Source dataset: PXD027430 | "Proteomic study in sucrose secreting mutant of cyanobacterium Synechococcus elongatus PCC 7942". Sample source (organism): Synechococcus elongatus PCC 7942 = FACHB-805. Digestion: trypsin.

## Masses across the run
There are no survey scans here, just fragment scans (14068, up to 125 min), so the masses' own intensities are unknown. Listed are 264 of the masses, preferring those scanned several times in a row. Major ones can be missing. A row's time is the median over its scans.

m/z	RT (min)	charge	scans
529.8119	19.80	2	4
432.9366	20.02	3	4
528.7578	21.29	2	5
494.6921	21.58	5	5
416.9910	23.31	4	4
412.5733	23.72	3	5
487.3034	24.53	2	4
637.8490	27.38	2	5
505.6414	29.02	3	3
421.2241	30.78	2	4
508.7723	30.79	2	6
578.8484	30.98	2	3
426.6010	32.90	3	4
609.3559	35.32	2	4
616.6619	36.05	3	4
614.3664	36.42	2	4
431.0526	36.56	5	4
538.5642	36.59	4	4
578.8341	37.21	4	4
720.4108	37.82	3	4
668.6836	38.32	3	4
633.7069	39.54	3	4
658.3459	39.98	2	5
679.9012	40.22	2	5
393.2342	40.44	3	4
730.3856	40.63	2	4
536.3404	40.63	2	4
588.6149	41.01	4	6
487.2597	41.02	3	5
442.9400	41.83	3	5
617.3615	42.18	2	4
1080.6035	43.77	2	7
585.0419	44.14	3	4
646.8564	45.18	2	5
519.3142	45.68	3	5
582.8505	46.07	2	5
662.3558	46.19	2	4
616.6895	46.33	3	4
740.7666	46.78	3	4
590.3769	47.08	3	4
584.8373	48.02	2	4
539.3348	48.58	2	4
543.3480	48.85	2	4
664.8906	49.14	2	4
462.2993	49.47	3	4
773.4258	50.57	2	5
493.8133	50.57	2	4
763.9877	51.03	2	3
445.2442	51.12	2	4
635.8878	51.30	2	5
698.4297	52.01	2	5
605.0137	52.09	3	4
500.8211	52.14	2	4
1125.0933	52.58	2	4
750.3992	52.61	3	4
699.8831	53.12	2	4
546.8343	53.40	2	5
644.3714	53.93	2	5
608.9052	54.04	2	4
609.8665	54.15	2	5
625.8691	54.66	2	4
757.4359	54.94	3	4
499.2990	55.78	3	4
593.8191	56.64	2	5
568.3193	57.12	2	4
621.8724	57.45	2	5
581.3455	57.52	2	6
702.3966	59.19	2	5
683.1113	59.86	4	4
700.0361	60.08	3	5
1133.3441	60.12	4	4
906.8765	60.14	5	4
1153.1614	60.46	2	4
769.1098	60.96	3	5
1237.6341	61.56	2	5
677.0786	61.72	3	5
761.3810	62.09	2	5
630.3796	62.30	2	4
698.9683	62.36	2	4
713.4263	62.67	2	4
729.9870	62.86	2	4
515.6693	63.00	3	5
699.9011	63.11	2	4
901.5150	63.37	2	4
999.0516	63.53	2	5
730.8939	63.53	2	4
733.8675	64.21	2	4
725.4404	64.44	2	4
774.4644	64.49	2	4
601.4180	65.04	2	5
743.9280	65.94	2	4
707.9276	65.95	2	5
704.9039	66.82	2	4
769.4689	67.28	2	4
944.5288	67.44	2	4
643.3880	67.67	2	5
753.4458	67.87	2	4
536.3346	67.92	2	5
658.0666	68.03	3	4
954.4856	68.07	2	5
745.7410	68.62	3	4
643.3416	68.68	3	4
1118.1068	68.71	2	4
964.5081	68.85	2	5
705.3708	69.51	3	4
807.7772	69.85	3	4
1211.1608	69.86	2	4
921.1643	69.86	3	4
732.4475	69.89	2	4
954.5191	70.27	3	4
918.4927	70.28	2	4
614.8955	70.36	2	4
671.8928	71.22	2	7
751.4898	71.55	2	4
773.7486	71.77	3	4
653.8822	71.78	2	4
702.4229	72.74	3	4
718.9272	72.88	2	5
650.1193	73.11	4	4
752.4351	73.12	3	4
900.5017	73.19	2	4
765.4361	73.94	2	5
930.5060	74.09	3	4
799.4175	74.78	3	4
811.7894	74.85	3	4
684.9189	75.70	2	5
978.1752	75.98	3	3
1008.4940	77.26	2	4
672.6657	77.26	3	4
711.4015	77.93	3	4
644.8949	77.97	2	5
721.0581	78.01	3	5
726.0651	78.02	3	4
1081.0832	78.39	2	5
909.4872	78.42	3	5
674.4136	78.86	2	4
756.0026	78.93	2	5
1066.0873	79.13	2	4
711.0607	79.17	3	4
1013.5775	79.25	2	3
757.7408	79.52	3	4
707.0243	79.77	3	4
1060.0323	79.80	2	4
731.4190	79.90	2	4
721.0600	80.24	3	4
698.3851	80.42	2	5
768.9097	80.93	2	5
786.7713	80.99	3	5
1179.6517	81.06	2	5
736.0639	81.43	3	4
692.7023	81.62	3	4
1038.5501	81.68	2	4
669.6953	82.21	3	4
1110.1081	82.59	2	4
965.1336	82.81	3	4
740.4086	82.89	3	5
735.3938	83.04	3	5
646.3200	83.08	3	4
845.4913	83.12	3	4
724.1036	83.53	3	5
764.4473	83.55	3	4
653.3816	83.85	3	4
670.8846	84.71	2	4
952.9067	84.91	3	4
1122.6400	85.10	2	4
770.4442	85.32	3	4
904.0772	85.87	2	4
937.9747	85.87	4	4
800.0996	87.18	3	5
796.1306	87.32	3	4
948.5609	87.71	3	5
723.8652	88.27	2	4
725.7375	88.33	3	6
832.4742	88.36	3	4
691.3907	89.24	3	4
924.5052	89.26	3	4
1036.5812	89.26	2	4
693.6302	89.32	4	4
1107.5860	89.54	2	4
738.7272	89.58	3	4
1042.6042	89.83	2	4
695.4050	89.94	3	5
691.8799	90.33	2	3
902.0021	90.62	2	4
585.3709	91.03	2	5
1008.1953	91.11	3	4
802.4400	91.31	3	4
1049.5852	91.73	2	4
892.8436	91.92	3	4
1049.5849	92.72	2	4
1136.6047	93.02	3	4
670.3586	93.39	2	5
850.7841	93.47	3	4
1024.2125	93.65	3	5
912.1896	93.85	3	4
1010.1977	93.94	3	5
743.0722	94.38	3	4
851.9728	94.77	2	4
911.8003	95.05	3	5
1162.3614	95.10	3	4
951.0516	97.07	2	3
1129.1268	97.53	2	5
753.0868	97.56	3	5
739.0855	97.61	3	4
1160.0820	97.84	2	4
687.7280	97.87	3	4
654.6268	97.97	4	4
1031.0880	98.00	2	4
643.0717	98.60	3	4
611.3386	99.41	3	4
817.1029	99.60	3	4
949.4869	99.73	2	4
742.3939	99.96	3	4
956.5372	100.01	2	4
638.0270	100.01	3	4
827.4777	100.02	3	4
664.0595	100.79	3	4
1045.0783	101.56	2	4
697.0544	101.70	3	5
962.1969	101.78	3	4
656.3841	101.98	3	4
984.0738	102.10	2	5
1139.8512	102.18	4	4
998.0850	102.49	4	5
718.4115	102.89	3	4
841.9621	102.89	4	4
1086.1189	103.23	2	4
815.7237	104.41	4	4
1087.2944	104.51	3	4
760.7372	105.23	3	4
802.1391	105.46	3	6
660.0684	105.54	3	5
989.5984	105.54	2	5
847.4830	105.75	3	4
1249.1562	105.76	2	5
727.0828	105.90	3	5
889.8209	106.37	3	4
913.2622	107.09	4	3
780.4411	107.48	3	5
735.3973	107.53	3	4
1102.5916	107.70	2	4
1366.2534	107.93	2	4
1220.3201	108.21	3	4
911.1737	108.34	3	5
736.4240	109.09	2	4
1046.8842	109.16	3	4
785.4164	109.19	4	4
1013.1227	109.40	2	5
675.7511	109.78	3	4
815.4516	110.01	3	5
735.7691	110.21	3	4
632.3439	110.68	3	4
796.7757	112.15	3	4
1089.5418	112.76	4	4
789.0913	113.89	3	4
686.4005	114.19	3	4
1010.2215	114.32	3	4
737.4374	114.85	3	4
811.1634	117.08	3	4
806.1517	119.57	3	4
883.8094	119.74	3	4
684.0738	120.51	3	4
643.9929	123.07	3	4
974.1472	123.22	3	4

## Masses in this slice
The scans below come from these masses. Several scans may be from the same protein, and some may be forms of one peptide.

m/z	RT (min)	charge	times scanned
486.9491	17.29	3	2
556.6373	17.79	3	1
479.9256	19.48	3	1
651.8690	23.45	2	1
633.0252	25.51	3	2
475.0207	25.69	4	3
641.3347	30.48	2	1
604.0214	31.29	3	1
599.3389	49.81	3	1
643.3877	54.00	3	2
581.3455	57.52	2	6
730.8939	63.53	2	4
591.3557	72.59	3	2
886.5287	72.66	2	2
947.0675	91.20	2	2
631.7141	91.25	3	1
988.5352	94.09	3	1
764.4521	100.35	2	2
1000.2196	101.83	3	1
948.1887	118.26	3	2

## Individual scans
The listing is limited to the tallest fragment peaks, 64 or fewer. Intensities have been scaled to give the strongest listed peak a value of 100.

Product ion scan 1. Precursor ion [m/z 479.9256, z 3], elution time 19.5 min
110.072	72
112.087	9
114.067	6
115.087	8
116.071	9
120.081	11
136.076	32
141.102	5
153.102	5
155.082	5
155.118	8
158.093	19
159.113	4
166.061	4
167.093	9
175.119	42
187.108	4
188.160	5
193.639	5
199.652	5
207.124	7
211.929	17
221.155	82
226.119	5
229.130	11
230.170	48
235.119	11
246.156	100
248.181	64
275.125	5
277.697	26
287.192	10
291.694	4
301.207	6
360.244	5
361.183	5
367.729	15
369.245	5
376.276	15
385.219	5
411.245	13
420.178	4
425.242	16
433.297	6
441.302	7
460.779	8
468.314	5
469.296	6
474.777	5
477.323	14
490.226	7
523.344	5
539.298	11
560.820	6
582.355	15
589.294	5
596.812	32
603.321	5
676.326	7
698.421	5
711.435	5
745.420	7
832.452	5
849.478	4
Top candidate: (tmt)-RVNYSVEDAR
Confidence: confident
From: DNA-directed RNA polymerase subunit alpha (rpoA, Q31L30)
Fragment annotation: 112.087 R-NH3 immonium; 136.076 Y immonium; 158.093 y(1)-NH3; 175.119 y(1); 193.639 b(1)^2+; 229.130 y(2)-NH3; 230.170 intact tag; 246.156 y(2); 361.183 y(3); 425.242 b(5)^2+; 468.314 b(2)-NH3; 474.777 b(6)^2+; 490.226 y(4); 539.298 b(7)^2+; 582.355 b(3)-NH3; 589.294 y(5); 596.812 b(8)^2+; 676.326 y(6); 745.420 b(4)-NH3; 832.452 b(5)-NH3; 849.478 b(5)

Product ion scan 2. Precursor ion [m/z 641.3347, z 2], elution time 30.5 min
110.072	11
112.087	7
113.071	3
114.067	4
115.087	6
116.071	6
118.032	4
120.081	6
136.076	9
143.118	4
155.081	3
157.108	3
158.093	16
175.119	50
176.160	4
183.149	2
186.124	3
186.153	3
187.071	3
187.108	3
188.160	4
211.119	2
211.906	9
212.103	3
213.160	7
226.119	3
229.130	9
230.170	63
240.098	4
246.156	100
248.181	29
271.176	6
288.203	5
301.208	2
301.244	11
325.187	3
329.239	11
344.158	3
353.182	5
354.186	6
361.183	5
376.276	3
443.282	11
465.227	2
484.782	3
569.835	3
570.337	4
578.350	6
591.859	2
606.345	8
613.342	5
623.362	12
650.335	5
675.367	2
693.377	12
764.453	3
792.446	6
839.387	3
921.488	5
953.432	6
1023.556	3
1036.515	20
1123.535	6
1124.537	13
Against scan 1, the neutral mass is about 156.10 Da lighter. Shared peaks include scan 1's y(1), y(2) and y(3). Moved by the same mass: that scan's b(5) to 693.377 (b(4) here).
Top candidate: (tmt)-VNYSVEDAR
Confidence: confident
From: DNA-directed RNA polymerase subunit alpha (rpoA, Q31L30)
Fragment annotation: 112.087 R-NH3 immonium; 136.076 Y immonium; 157.108 y(1)-H2O; 158.093 y(1)-NH3; 175.119 y(1); 187.071 DA internal; 187.108 SV internal; 229.130 y(2)-NH3; 230.170 intact tag; 246.156 y(2); 301.244 a(1); 329.239 b(1); 344.158 y(3)-NH3; 361.183 y(3); 443.282 b(2); 578.350 a(3); 606.345 b(3); 675.367 b(4)-H2O; 693.377 b(4); 764.453 a(5); 792.446 b(5); 839.387 y(7); 921.488 b(6); 953.432 y(8); 1036.515 b(7)

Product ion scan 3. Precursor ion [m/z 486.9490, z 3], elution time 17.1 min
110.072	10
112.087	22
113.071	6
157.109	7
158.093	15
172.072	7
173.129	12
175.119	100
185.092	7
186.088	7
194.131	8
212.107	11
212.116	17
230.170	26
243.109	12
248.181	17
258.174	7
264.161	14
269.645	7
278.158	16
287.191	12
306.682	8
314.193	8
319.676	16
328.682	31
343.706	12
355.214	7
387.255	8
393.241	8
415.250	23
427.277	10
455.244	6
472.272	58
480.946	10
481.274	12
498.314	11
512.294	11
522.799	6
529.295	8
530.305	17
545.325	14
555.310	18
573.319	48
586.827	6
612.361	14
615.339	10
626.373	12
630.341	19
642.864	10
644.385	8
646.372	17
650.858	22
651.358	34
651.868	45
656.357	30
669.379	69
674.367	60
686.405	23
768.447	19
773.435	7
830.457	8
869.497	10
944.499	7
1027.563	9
Top candidate: (tmt)-GQGTTVGNALRR
Confidence: confident
From: DNA-directed RNA polymerase subunit alpha (rpoA, Q31L30)
Fragment annotation: 112.087 R-NH3 immonium; 157.109 y(1)-H2O; 158.093 y(1)-NH3; 172.072 GN internal; 175.119 y(1); 186.088 QG internal; 230.170 intact tag; 243.109 GNA internal; 258.174 y(4)^2+; 287.191 b(1); 306.682 y(5)-NH3^2+; 314.193 y(2)-NH3; 343.706 y(6)^2+; 387.255 a(2); 393.241 y(7)^2+; 415.250 b(2); 427.277 y(3)-NH3; 455.244 b(3)-NH3; 472.272 b(3); 480.946 prec-H2O^3+; 481.274 prec-NH3^3+; 498.314 y(4)-NH3; 522.799 y(10)^2+; 545.325 a(4); 555.310 b(4)-H2O; 573.319 b(4); 586.827 y(11)^2+; 612.361 y(5)-NH3; 642.864 b(11)^2+; 646.372 a(5); 656.357 b(5)-H2O; 669.379 y(6)-NH3; 674.367 b(5); 686.405 y(6); 768.447 y(7)-NH3; 773.435 b(6); 830.457 b(7); 869.497 y(8)-NH3; 944.499 b(8); 1027.563 y(10)-NH3

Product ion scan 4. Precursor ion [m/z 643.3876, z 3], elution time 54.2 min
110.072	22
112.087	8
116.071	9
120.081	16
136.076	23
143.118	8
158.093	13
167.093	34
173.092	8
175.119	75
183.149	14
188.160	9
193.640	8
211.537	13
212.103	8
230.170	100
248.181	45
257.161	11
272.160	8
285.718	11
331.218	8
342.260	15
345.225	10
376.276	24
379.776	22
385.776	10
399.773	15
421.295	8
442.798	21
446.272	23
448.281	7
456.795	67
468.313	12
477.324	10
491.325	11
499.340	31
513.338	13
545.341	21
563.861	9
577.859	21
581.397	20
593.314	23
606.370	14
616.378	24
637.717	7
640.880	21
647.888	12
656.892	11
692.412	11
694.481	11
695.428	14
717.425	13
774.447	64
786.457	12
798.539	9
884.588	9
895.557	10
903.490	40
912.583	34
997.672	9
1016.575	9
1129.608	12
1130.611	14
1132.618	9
Top candidate: (tmt)-RVLLSNLEGTAVTAVR
Confidence: confident
From: DNA-directed RNA polymerase subunit alpha (rpoA, Q31L30)
Fragment annotation: 112.087 R-NH3 immonium; 158.093 y(1)-NH3; 173.092 TA internal; 175.119 y(1); 193.640 b(1)^2+; 230.170 intact tag; 257.161 y(2)-NH3; 272.160 TAV internal; 345.225 y(3); 399.773 b(5)^2+; 446.272 y(4); 448.281 b(6)-NH3^2+; 456.795 b(6)^2+; 468.313 b(2)-NH3; 513.338 b(7)^2+; 545.341 y(5); 577.859 b(8)^2+; 581.397 b(3)-NH3; 606.370 b(9)^2+; 616.378 y(6); 637.717 prec-NH3^3+; 647.888 b(10)-H2O^2+; 656.892 b(10)^2+; 692.412 b(11)^2+; 694.481 b(4)-NH3; 717.425 y(7); 774.447 y(8); 798.539 b(5); 884.588 a(6); 895.557 b(6)-NH3; 903.490 y(9); 912.583 b(6); 1016.575 y(10); 1130.611 y(11)

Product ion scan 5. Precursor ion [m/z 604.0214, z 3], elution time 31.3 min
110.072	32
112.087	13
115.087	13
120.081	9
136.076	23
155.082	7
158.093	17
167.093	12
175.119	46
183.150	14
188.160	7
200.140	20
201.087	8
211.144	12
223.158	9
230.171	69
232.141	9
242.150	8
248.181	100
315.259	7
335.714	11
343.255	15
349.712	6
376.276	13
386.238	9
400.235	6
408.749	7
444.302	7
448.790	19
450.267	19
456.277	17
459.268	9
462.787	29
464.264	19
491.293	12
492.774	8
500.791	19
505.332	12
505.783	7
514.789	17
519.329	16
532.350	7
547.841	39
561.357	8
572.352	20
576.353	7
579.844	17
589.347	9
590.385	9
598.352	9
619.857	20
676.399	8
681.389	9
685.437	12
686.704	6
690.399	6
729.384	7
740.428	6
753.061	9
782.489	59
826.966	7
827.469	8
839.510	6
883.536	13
Top candidate: (tmt)-RSPQTQTPLLQVGR
Confidence: confident
From: ANL23 (Synpcc7942_B2647, Q8KUV6)
Fragment annotation: 112.087 R-NH3 immonium; 158.093 y(1)-NH3; 175.119 y(1); 230.171 intact tag; 232.141 y(2); 349.712 b(4)^2+; 400.235 b(5)^2+; 456.277 b(2)-NH3; 459.268 y(4); 464.264 b(6)^2+; 505.783 b(7)-H2O^2+; 514.789 b(7)^2+; 572.352 y(5); 598.352 prec-NH3^3+; 619.857 b(9)^2+; 676.399 b(10)^2+; 681.389 b(4)-NH3; 685.437 y(6); 740.428 b(11)^2+; 782.489 y(7); 883.536 y(8)

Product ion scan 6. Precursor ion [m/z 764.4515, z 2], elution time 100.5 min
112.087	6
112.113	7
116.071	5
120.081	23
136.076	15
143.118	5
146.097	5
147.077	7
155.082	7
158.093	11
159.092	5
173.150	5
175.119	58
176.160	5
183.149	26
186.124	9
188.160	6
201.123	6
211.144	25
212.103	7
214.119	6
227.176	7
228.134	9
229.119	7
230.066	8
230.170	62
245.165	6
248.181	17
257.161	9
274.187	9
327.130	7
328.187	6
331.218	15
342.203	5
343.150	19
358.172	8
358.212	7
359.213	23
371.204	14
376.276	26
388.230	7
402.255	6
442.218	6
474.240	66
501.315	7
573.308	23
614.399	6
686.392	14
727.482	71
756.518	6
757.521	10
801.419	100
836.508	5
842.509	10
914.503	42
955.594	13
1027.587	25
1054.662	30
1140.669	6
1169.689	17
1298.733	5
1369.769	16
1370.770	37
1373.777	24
Top candidate: (tmt)-EDVLDILLNVR
Confidence: confident
From: DNA-directed RNA polymerase subunit alpha (rpoA, Q31L30)
Fragment annotation: 112.087 R-NH3 immonium; 158.093 y(1)-NH3; 175.119 y(1); 186.124 NV-CO internal; 201.123 LD-CO internal; 214.119 NV internal; 227.176 IL internal; 228.134 LN internal; 229.119 LD internal; 230.170 intact tag; 257.161 y(2)-NH3; 274.187 y(2); 328.187 DVL internal; 331.218 a(1); 342.203 LDI internal; 359.213 b(1); 371.204 y(3)-NH3; 388.230 y(3); 474.240 b(2); 501.315 y(4); 573.308 b(3); 614.399 y(5); 686.392 b(4); 727.482 y(6); 801.419 b(5); 842.509 y(7); 914.503 b(6); 955.594 y(8); 1027.587 b(7); 1054.662 y(9); 1140.669 b(8); 1169.689 y(10)

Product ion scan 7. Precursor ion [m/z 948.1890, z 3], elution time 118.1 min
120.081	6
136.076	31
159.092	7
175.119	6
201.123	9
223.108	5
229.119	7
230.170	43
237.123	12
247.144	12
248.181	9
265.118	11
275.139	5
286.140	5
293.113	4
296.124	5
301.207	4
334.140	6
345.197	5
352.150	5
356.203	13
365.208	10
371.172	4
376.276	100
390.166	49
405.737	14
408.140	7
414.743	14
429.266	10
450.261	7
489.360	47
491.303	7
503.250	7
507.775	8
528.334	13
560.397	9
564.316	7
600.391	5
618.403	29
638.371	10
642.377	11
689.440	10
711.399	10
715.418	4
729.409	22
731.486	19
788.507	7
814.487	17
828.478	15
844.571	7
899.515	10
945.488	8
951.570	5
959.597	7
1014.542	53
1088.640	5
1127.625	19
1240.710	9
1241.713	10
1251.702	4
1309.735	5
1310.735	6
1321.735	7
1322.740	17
Top candidate: (tmt)-AQVNSVADLLSYTYEDLLEIK(tmt)
Confidence: confident
From: DNA-directed RNA polymerase subunit alpha (rpoA, Q31L30)
Fragment annotation: 136.076 Y immonium; 201.123 LS internal; 229.119 DL internal; 230.170 intact tag; 237.123 YT-CO internal; 265.118 YT internal; 286.140 VAD internal; 293.113 YE internal; 301.207 b(1); 334.140 SYT-H2O internal; 352.150 SYT internal; 376.276 y(1); 408.140 YED internal; 429.266 b(2); 489.360 y(2); 528.334 b(3); 600.391 y(3)-H2O; 618.403 y(3); 642.377 b(4); 711.399 b(5)-H2O; 729.409 b(5); 731.486 y(4); 828.478 b(6); 844.571 y(5); 899.515 b(7); 959.597 y(6); 1014.542 b(8); 1088.640 y(7); 1127.625 b(9); 1240.710 b(10); 1241.713 b(10) M+1; 1251.702 y(8); 1309.735 b(11)-H2O; 1310.735 b(11)-H2O M+1

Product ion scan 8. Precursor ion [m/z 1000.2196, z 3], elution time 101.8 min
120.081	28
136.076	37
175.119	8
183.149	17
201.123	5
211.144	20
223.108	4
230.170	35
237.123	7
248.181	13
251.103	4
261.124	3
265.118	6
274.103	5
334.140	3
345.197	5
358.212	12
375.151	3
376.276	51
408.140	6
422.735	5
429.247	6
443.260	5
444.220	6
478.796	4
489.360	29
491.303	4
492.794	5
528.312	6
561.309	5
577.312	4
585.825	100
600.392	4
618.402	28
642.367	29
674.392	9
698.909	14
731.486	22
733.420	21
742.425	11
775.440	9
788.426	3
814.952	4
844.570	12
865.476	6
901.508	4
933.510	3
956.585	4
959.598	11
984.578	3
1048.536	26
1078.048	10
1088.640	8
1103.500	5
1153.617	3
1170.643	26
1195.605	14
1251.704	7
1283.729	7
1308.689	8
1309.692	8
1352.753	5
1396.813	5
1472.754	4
Relative to scan 7, the neutral mass is about 156.09 Da heavier. Shared peaks include that scan's y(1), y(2), y(3), y(4), y(5), y(6), y(7) and y(8). Shifted by that mass: that scan's b(6) to 984.578 (b(7) here), b(8) to 1170.643 (b(9) here), b(9) to 1283.729 (b(10) here), b(10) to 1396.813 (b(11) here).
Top candidate: (tmt)-RAQVNSVADLLSYTYEDLLEIK(tmt)
Confidence: confident
From: DNA-directed RNA polymerase subunit alpha (rpoA, Q31L30)
Fragment annotation: 136.076 Y immonium; 201.123 LS internal; 223.108 SY-CO internal; 230.170 intact tag; 237.123 YT-CO internal; 251.103 SY internal; 265.118 YT internal; 376.276 y(1); 408.140 YED internal; 443.260 b(6)^2+; 489.360 y(2); 492.794 b(7)^2+; 528.312 b(8)^2+; 577.312 b(9)-NH3^2+; 585.825 b(9)^2+; 600.392 y(3)-H2O; 618.402 y(3); 642.367 b(10)^2+; 698.909 b(11)^2+; 731.486 y(4); 733.420 b(12)-H2O^2+; 742.425 b(12)^2+; 814.952 b(13)-H2O^2+; 844.570 y(5); 865.476 b(14)-H2O^2+; 956.585 a(7); 959.598 y(6); 984.578 b(7); 1078.048 b(17)^2+; 1088.640 y(7); 1153.617 b(9)-NH3; 1170.643 b(9); 1251.704 y(8); 1283.729 b(10); 1352.753 y(9); 1396.813 b(11)

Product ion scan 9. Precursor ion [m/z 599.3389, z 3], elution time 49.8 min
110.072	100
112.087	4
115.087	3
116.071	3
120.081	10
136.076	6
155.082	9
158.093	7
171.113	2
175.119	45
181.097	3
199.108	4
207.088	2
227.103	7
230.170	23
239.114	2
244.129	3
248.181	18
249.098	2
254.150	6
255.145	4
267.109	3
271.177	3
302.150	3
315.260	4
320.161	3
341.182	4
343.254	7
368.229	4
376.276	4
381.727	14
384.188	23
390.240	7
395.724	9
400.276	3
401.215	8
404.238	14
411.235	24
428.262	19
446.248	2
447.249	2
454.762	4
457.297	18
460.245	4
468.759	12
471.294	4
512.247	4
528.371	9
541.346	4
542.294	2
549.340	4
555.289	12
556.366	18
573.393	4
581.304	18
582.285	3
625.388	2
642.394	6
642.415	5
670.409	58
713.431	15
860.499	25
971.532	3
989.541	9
Top candidate: (tmt)-IGGVNHEFATIPGVR
Confidence: confident
From: DNA-directed RNA polymerase subunit alpha (rpoA, Q31L30)
Fragment annotation: 110.072 H immonium; 112.087 R-NH3 immonium; 120.081 F immonium; 155.082 PG internal; 158.093 y(1)-NH3; 175.119 y(1); 230.170 intact tag; 239.114 HE-CO internal; 249.098 HE-H2O internal; 254.150 PGV internal; 267.109 HE internal; 271.177 y(5)^2+; 302.150 FAT-H2O internal; 315.260 a(1); 320.161 FAT internal; 343.254 b(1); 395.724 b(6)-NH3^2+; 400.276 b(2); 404.238 b(6)^2+; 411.235 y(4)-NH3; 428.262 y(4); 457.297 b(3); 460.245 b(7)-NH3^2+; 468.759 b(7)^2+; 528.371 a(4); 541.346 y(5); 542.294 b(8)^2+; 555.289 y(10)-NH3^2+; 556.366 b(4); 642.394 y(6); 642.415 a(5); 670.409 b(5); 713.431 y(7); 860.499 y(8); 971.532 y(9)-H2O; 989.541 y(9)

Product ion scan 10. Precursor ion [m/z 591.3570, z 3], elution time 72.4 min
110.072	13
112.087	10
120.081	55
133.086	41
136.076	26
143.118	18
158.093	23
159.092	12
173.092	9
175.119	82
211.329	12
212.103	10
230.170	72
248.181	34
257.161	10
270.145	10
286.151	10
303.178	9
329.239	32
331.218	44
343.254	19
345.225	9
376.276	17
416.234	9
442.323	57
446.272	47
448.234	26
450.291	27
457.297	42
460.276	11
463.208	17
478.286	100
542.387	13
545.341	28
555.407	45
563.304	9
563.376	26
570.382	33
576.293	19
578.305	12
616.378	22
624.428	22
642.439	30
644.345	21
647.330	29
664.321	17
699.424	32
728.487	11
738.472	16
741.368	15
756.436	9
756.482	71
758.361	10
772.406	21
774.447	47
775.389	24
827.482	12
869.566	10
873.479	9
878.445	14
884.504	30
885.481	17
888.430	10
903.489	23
Against scan 4, the neutral mass is about 156.09 Da lighter. The peaks in common include scan 4's y(1), y(3), y(4), y(5), y(6), y(8) and y(9). Shifted by that mass: scan 4's b(5) to 642.439 (b(4) here), b(6) to 756.482 (b(5) here).
Top candidate: (tmt)-VLLSNLEGTAVTAVR
Confidence: confident
From: DNA-directed RNA polymerase subunit alpha (rpoA, Q31L30)
Fragment annotation: 112.087 R-NH3 immonium; 158.093 y(1)-NH3; 175.119 y(1); 230.170 intact tag; 257.161 y(2)-NH3; 329.239 b(1); 345.225 y(3); 442.323 b(2); 446.272 y(4); 545.341 y(5); 555.407 b(3); 616.378 y(6); 624.428 b(4)-H2O; 642.439 b(4); 728.487 a(5); 738.472 b(5)-H2O; 756.436 y(8)-H2O; 756.482 b(5); 774.447 y(8); 869.566 b(6); 885.481 y(9)-H2O; 903.489 y(9)

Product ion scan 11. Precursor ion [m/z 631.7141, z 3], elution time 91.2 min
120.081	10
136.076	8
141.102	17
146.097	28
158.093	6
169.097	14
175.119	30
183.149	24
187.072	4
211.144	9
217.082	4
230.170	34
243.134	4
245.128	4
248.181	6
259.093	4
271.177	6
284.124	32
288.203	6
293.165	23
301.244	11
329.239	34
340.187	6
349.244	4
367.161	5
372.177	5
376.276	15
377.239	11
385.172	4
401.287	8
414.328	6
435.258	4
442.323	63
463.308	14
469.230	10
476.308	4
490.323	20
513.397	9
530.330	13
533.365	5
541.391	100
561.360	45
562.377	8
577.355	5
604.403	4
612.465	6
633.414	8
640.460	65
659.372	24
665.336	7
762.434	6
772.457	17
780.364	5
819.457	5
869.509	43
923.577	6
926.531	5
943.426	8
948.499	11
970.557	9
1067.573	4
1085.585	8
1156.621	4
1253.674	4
Top candidate: (tmt)-VIVVPADTPIEEILR
Confidence: confident
From: Carbamoyl phosphate synthase small chain (carA, Q31LB7)
Fragment annotation: 141.102 PA-CO internal; 158.093 y(1)-NH3; 169.097 PA internal; 175.119 y(1); 183.149 PI-CO internal; 187.072 AD internal; 211.144 PI internal; 217.082 DT internal; 230.170 intact tag; 243.134 IE internal; 259.093 EE internal; 271.177 y(2)-NH3; 284.124 PAD internal; 288.203 y(2); 301.244 a(1); 329.239 b(1); 340.187 PIE internal; 372.177 IEE internal; 385.172 PADT internal; 401.287 y(3); 414.328 a(2); 435.258 y(7)^2+; 442.323 b(2); 469.230 PIEE internal; 513.397 a(3); 530.330 y(4); 541.391 b(3); 612.465 a(4); 640.460 b(4); 659.372 y(5); 772.457 y(6); 869.509 y(7); 923.577 b(7); 970.557 y(8); 1067.573 y(9)-H2O; 1085.585 y(9); 1156.621 y(10); 1253.674 y(11)

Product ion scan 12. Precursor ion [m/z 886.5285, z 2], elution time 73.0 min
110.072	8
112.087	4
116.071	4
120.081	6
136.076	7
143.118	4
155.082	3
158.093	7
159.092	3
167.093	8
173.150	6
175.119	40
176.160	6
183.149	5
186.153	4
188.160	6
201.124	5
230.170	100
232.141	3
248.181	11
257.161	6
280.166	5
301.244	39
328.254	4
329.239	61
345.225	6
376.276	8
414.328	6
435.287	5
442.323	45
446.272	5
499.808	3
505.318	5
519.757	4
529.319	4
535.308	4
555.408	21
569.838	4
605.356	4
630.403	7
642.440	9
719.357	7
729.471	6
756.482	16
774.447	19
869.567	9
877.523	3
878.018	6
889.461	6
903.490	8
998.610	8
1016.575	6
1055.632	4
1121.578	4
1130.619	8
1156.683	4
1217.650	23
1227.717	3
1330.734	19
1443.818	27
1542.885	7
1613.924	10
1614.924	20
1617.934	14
Same neutral mass as scan 10, in a different charge state. Recurring here: that scan's b(4), b(5), b(6), y(1), y(3), y(4), y(8) and y(9).
Top candidate: (tmt)-VLLSNLEGTAVTAVR
Confidence: confident
From: DNA-directed RNA polymerase subunit alpha (rpoA, Q31L30)
Fragment annotation: 112.087 R-NH3 immonium; 158.093 y(1)-NH3; 175.119 y(1); 201.124 LS internal; 230.170 intact tag; 257.161 y(2)-NH3; 301.244 a(1); 329.239 b(1); 345.225 y(3); 414.328 a(2); 442.323 b(2); 446.272 y(4); 555.408 b(3); 642.440 b(4); 756.482 b(5); 774.447 y(8); 869.567 b(6); 877.523 prec-H2O^2+; 878.018 prec-NH3^2+; 903.490 y(9); 998.610 b(7); 1016.575 y(10); 1055.632 b(8); 1130.619 y(11); 1156.683 b(9); 1217.650 y(12); 1227.717 b(10); 1330.734 y(13); 1443.818 y(14)

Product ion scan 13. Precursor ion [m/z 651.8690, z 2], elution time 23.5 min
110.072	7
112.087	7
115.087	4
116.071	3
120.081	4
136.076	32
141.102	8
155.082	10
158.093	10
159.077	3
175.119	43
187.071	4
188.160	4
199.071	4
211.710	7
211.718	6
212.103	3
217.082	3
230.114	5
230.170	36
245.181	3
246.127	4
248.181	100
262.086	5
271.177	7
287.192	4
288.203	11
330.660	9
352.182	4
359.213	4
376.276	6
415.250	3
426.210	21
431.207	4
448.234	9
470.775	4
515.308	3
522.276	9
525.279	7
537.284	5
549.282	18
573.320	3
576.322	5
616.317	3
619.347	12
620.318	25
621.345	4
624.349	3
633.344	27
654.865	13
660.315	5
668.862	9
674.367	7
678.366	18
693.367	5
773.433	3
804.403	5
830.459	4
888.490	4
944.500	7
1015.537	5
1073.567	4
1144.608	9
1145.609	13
Relative to scan 3, the neutral mass is about 156.10 Da lighter. The peaks in common include that scan's b(1), b(2), b(4), b(5), b(6), b(7), b(8) and y(1).
Top candidate: (tmt)-GQGTTVGNALR
Confidence: confident
From: DNA-directed RNA polymerase subunit alpha (rpoA, Q31L30)
Fragment annotation: 112.087 R-NH3 immonium; 158.093 y(1)-NH3; 175.119 y(1); 230.170 intact tag; 271.177 y(2)-NH3; 287.192 b(1); 288.203 y(2); 415.250 b(2); 573.320 b(4); 674.367 b(5); 773.433 b(6); 830.459 b(7); 888.490 y(9); 944.500 b(8); 1015.537 b(9)

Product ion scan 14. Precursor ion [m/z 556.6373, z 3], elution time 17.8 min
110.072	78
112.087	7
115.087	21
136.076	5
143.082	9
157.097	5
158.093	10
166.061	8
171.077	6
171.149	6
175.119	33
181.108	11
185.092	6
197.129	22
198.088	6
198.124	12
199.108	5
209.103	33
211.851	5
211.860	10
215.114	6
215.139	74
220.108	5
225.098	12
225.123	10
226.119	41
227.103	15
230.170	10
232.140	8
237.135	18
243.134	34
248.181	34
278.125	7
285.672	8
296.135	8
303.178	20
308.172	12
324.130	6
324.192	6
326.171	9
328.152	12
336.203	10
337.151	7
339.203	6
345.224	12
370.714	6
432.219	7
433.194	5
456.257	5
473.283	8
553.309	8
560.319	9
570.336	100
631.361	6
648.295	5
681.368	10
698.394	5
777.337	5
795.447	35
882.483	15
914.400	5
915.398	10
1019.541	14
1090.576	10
Top candidate: ELVVHAHSPQPQIGR
Confidence: confident
From: DNA-directed RNA polymerase subunit alpha (rpoA, Q31L30)
Fragment annotation: 110.072 H immonium; 112.087 R-NH3 immonium; 157.097 SP-CO internal; 158.093 y(1)-NH3; 175.119 y(1); 181.108 HA-CO internal; 185.092 SP internal; 198.124 PQ-CO internal; 209.103 HA internal; 215.114 y(2)-NH3; 215.139 a(2); 225.098 HS internal; 225.123 b(2)-H2O; 226.119 PQ internal; 232.140 y(2); 237.135 VH internal; 243.134 b(2); 278.125 AHS-H2O internal; 285.672 y(5)^2+; 296.135 AHS internal; 308.172 VHA internal; 324.192 b(3)-H2O; 336.203 VVH internal; 339.203 PQI internal; 345.224 y(3); 433.194 HAHS internal; 456.257 y(4)-NH3; 473.283 y(4); 553.309 y(5)-NH3; 560.319 b(5)-H2O; 570.336 y(5); 631.361 b(6)-H2O; 681.368 y(6)-NH3; 698.394 y(6); 795.447 y(7); 882.483 y(8); 1019.541 y(9); 1090.576 y(10)

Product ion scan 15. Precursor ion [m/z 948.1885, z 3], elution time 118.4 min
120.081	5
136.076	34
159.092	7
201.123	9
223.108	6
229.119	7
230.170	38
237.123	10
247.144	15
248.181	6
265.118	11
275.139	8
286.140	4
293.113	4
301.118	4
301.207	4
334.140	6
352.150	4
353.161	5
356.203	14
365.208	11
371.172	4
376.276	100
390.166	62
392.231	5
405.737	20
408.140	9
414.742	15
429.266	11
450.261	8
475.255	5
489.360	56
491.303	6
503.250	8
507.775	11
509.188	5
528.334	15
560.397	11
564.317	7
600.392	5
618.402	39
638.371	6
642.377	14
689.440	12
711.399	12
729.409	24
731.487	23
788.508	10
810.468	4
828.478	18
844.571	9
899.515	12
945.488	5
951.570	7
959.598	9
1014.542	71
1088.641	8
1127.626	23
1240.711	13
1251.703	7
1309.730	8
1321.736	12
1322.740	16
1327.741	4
Same precursor as scan 7 and at about the same time. Recurring here: scan 7's y(1), y(2), y(3), y(4), y(5), y(6), y(7) and y(8).
Top candidate: (tmt)-AQVNSVADLLSYTYEDLLEIK(tmt)
Confidence: confident
From: DNA-directed RNA polymerase subunit alpha (rpoA, Q31L30)
Fragment annotation: 136.076 Y immonium; 201.123 LS internal; 229.119 DL internal; 230.170 intact tag; 237.123 YT-CO internal; 265.118 YT internal; 286.140 VAD internal; 293.113 YE internal; 301.207 b(1); 334.140 SYT-H2O internal; 352.150 SYT internal; 376.276 y(1); 408.140 YED internal; 429.266 b(2); 489.360 y(2); 509.188 TYED internal; 528.334 b(3); 600.392 y(3)-H2O; 618.402 y(3); 642.377 b(4); 711.399 b(5)-H2O; 729.409 b(5); 731.487 y(4); 810.468 b(6)-H2O; 828.478 b(6); 844.571 y(5); 899.515 b(7); 959.598 y(6); 1014.542 b(8); 1088.641 y(7); 1127.626 b(9); 1240.711 b(10); 1251.703 y(8); 1309.730 b(11)-H2O; 1327.741 b(11)

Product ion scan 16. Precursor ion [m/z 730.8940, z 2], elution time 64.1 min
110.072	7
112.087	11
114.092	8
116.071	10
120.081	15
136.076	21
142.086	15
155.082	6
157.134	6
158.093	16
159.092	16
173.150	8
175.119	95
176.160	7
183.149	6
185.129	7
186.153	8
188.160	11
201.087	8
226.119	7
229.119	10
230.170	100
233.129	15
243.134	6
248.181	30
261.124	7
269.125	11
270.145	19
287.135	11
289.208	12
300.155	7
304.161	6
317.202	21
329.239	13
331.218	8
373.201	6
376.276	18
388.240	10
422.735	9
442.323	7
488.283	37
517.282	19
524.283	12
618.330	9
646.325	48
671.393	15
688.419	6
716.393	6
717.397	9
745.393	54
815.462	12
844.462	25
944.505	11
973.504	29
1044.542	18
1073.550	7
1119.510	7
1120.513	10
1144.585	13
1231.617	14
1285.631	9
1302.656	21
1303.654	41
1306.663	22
Top candidate: (tmt)-SAEEVVEALER
Confidence: confident
From: DNA-directed RNA polymerase subunit alpha (rpoA, Q31L30)
Fragment annotation: 112.087 R-NH3 immonium; 157.134 AL-CO internal; 158.093 y(1)-NH3; 175.119 y(1); 185.129 AL internal; 201.087 AE internal; 229.119 EV internal; 230.170 intact tag; 243.134 LE internal; 287.135 y(2)-NH3; 289.208 a(1); 300.155 VEA internal; 304.161 y(2); 317.202 b(1); 388.240 b(2); 488.283 y(4); 517.282 b(3); 618.330 a(4); 646.325 b(4); 716.393 y(6); 717.397 a(5); 745.393 b(5); 815.462 y(7); 844.462 b(6); 944.505 y(8); 973.504 b(7); 1044.542 b(8); 1073.550 y(9); 1144.585 y(10)

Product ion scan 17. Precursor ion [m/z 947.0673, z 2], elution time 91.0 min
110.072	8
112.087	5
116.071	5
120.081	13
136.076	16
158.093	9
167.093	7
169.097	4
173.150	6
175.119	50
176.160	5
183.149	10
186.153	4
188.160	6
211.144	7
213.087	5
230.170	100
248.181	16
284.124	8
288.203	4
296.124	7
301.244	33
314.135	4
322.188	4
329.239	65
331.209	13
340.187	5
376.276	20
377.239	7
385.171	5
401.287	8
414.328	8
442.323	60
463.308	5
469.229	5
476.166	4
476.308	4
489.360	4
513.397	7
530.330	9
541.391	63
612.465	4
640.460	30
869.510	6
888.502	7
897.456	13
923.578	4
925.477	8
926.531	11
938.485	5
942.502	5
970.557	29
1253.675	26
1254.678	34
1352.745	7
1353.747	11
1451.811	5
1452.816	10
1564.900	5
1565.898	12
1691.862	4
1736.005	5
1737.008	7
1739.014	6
Same neutral mass as scan 11, in a different charge state and at about the same time. Shared peaks include that scan's b(7), y(1), y(2), y(3), y(4), y(7), y(8) and y(11).
Top candidate: (tmt)-VIVVPADTPIEEILR
Confidence: confident
From: Carbamoyl phosphate synthase small chain (carA, Q31LB7)
Fragment annotation: 112.087 R-NH3 immonium; 158.093 y(1)-NH3; 169.097 PA internal; 175.119 y(1); 183.149 PI-CO internal; 211.144 PI internal; 230.170 intact tag; 284.124 PAD internal; 288.203 y(2); 296.124 DTP-H2O internal; 301.244 a(1); 314.135 DTP internal; 329.239 b(1); 340.187 PIE internal; 385.171 PADT internal; 401.287 y(3); 414.328 a(2); 442.323 b(2); 469.229 PIEE internal; 513.397 a(3); 530.330 y(4); 541.391 b(3); 612.465 a(4); 640.460 b(4); 869.510 y(7); 923.578 b(7); 970.557 y(8); 1253.675 y(11); 1254.678 y(11) M+1; 1352.745 y(12); 1353.747 y(12) M+1; 1451.811 y(13); 1564.900 y(14)

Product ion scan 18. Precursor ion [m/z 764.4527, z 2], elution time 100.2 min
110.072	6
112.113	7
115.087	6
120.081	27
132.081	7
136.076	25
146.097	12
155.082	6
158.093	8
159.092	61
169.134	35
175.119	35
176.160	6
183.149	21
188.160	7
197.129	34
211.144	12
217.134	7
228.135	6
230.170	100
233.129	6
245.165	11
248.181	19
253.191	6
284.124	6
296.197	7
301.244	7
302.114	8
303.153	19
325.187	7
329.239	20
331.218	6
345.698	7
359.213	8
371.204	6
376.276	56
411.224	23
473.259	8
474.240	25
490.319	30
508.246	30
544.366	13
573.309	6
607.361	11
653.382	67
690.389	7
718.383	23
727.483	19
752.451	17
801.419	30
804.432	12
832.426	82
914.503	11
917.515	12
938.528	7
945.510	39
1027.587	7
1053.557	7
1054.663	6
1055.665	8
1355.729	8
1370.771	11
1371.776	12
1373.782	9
Same precursor as scan 6 and at about the same time. Recurring here: that scan's b(2), b(3), b(5), b(6), b(7), y(1), y(6) and y(9).
Top candidate: (tmt)-EDVLDILLNVR
Confidence: fairly confident
From: DNA-directed RNA polymerase subunit alpha (rpoA, Q31L30)
Fragment annotation: 158.093 y(1)-NH3; 175.119 y(1); 230.170 intact tag; 331.218 a(1); 359.213 b(1); 371.204 y(3)-NH3; 474.240 b(2); 573.309 b(3); 727.483 y(6); 801.419 b(5); 914.503 b(6); 1027.587 b(7); 1054.663 y(9); 1055.665 y(9) M+1

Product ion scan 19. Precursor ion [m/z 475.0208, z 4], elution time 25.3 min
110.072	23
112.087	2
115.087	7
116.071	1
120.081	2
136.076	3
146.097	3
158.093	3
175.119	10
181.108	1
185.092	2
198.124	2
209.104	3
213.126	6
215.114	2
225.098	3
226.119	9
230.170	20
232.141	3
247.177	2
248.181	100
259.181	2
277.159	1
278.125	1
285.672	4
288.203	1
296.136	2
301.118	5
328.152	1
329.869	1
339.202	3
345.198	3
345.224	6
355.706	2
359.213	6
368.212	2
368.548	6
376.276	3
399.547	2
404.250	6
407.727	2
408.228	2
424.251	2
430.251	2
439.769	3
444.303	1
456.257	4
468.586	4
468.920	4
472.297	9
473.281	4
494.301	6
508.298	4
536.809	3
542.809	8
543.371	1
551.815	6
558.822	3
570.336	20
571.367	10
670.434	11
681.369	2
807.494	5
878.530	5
Compared with scan 14, this peptide measures about 229.16 Da heavier. Recurring here: scan 14's y(1), y(2), y(3), y(4), y(5) and y(5)^2+. Shifted by that mass: that scan's b(2) to 472.297.
Top candidate: (tmt)-ELVVHAHSPQPQIGR
Confidence: confident
From: DNA-directed RNA polymerase subunit alpha (rpoA, Q31L30)
Fragment annotation: 110.072 H immonium; 112.087 R-NH3 immonium; 158.093 y(1)-NH3; 175.119 y(1); 181.108 HA-CO internal; 185.092 SP internal; 198.124 PQ-CO internal; 209.104 HA internal; 215.114 y(2)-NH3; 225.098 HS internal; 226.119 PQ internal; 230.170 intact tag; 232.141 y(2); 277.159 y(5)-NH3^2+; 278.125 AHS-H2O internal; 285.672 y(5)^2+; 296.136 AHS internal; 339.202 b(7)^3+; 345.224 y(3); 359.213 b(1); 368.212 b(8)^3+; 404.250 b(5)^2+; 439.769 b(6)^2+; 444.303 a(2); 456.257 y(4)-NH3; 472.297 b(2); 473.281 y(4); 508.298 b(7)^2+; 542.809 b(8)-H2O^2+; 543.371 a(3); 551.815 b(8)^2+; 570.336 y(5); 571.367 b(3); 670.434 b(4); 681.369 y(6)-NH3; 807.494 b(5); 878.530 b(6)

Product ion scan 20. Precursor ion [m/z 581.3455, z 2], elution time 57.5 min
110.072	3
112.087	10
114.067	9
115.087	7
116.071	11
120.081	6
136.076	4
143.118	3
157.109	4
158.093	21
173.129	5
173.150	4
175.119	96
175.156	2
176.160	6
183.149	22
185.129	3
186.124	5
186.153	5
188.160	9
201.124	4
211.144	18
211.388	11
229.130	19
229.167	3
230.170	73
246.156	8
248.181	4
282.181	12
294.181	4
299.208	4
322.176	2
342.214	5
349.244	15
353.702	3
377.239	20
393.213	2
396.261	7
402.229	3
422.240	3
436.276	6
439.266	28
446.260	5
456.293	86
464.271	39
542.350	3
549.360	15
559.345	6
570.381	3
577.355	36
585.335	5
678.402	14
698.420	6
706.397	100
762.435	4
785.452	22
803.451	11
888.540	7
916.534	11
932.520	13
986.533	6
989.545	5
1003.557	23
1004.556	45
Top candidate: (tmt)-FSIEPLAR
Confidence: confident
From: DNA-directed RNA polymerase subunit alpha (rpoA, Q31L30)
Fragment annotation: 112.087 R-NH3 immonium; 120.081 F immonium; 157.109 y(1)-H2O; 158.093 y(1)-NH3; 173.129 SI-CO internal; 175.119 y(1); 183.149 PL-CO internal; 185.129 LA internal; 201.124 SI internal; 211.144 PL internal; 229.130 y(2)-NH3; 230.170 intact tag; 246.156 y(2); 282.181 PLA internal; 342.214 y(3)-NH3; 349.244 a(1); 377.239 b(1); 436.276 a(2); 439.266 y(4)-NH3; 446.260 b(2)-H2O; 456.293 y(4); 464.271 b(2); 549.360 a(3); 559.345 b(3)-H2O; 577.355 b(3); 585.335 y(5); 678.402 a(4); 698.420 y(6); 706.397 b(4); 785.452 y(7); 803.451 b(5); 888.540 a(6); 916.534 b(6)

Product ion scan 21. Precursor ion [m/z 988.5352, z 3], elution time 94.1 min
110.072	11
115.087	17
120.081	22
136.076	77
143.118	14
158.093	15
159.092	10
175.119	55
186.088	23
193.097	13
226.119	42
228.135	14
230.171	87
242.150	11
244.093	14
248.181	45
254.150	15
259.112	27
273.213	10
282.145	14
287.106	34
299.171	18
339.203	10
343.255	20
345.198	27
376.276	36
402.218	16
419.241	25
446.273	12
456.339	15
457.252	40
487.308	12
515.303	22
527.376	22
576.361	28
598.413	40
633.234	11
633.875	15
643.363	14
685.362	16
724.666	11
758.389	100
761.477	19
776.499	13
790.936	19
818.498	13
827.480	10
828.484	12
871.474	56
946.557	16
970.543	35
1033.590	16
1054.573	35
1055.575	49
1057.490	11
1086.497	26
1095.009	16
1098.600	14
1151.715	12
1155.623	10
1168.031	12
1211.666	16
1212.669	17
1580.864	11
Top candidate: (tmt)-DGLQDLVQGLDAGADDYLVK(tmt)PFR
Confidence: confident
From: ANL23 (Synpcc7942_B2647, Q8KUV6)
Fragment annotation: 120.081 F immonium; 136.076 Y immonium; 158.093 y(1)-NH3; 175.119 y(1); 230.171 intact tag; 244.093 DAG internal; 299.171 GLQ internal; 345.198 b(1); 402.218 b(2); 419.241 y(3); 487.308 a(3); 515.303 b(3); 576.361 y(7)^2+; 633.875 y(8)^2+; 643.363 b(4); 758.389 b(5); 776.499 y(4); 790.936 y(12)^2+; 871.474 b(6); 970.543 b(7); 1098.600 b(8); 1151.715 y(7); 1155.623 b(9); 1580.864 y(12)

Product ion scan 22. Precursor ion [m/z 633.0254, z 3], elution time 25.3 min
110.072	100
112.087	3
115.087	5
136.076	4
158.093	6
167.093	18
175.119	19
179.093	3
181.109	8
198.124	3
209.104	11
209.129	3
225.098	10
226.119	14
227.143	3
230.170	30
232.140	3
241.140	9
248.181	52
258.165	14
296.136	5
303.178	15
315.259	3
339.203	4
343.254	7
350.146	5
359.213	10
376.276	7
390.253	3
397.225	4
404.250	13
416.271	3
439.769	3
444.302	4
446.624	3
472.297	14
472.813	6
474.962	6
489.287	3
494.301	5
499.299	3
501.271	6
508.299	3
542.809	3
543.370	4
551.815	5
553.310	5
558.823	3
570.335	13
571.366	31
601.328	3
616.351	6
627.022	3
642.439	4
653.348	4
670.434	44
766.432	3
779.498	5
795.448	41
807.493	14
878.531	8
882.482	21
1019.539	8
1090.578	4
Same neutral mass as scan 19, in a different charge state and at about the same time. The peaks in common include scan 19's b(5)^2+, b(6), b(6)^2+, b(7)^2+, b(8)^2+, y(1), y(2) and y(5).
Top candidate: (tmt)-ELVVHAHSPQPQIGR
Confidence: confident
From: DNA-directed RNA polymerase subunit alpha (rpoA, Q31L30)
Fragment annotation: 110.072 H immonium; 112.087 R-NH3 immonium; 158.093 y(1)-NH3; 175.119 y(1); 181.109 HA-CO internal; 198.124 PQ-CO internal; 209.104 HA internal; 225.098 HS internal; 226.119 PQ internal; 230.170 intact tag; 232.140 y(2); 296.136 AHS internal; 339.203 PQI internal; 359.213 b(1); 404.250 b(5)^2+; 439.769 b(6)^2+; 444.302 a(2); 472.297 b(2); 501.271 y(9)-H2O^2+; 508.299 b(7)^2+; 542.809 b(8)-H2O^2+; 543.370 a(3); 551.815 b(8)^2+; 553.310 y(5)-NH3; 570.335 y(5); 571.366 b(3); 627.022 prec-H2O^3+; 642.439 a(4); 670.434 b(4); 779.498 a(5); 795.448 y(7); 807.493 b(5); 878.531 b(6); 882.482 y(8); 1019.539 y(9); 1090.578 y(10)

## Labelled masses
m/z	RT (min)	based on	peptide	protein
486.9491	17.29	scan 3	(tmt)-GQGTTVGNALRR	rpoA
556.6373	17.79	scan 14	ELVVHAHSPQPQIGR	rpoA
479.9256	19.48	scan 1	(tmt)-RVNYSVEDAR	rpoA
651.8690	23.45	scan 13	(tmt)-GQGTTVGNALR	rpoA
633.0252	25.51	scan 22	(tmt)-ELVVHAHSPQPQIGR	rpoA
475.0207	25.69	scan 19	(tmt)-ELVVHAHSPQPQIGR	rpoA
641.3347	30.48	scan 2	(tmt)-VNYSVEDAR	rpoA
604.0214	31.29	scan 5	(tmt)-RSPQTQTPLLQVGR	ANL23 (Q8KUV6)
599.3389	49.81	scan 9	(tmt)-IGGVNHEFATIPGVR	rpoA
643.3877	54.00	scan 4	(tmt)-RVLLSNLEGTAVTAVR	rpoA
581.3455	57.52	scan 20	(tmt)-FSIEPLAR	rpoA
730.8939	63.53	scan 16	(tmt)-SAEEVVEALER	rpoA
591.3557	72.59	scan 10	(tmt)-VLLSNLEGTAVTAVR	rpoA
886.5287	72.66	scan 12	(tmt)-VLLSNLEGTAVTAVR	rpoA
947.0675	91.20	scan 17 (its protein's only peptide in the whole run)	(tmt)-VIVVPADTPIEEILR	carA (rests on one peptide)
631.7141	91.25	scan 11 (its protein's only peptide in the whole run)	(tmt)-VIVVPADTPIEEILR	carA (rests on one peptide)
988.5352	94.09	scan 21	(tmt)-DGLQDLVQGLDAGADDYLVK(tmt)PFR	ANL23 (Q8KUV6)
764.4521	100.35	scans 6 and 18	(tmt)-EDVLDILLNVR	rpoA
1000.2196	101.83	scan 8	(tmt)-RAQVNSVADLLSYTYEDLLEIK(tmt)	rpoA
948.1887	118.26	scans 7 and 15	(tmt)-AQVNSVADLLSYTYEDLLEIK(tmt)	rpoA

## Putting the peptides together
- Scans 1, 2, 3, 4, 6, 7, 8, 9, 10, 12, 13, 14, 15, 16, 18, 19, 20 and 22: 13 peptides of DNA-directed RNA polymerase subunit alpha (rpoA, Q31L30). These scans cover residues 22-97, 174-183, 261-282 and 288-298 of its 309 residues.
- Scans 5 and 21: 2 peptides of ANL23 (Synpcc7942_B2647, Q8KUV6). These scans cover residues 82-104 and 118-131 of its 224 residues.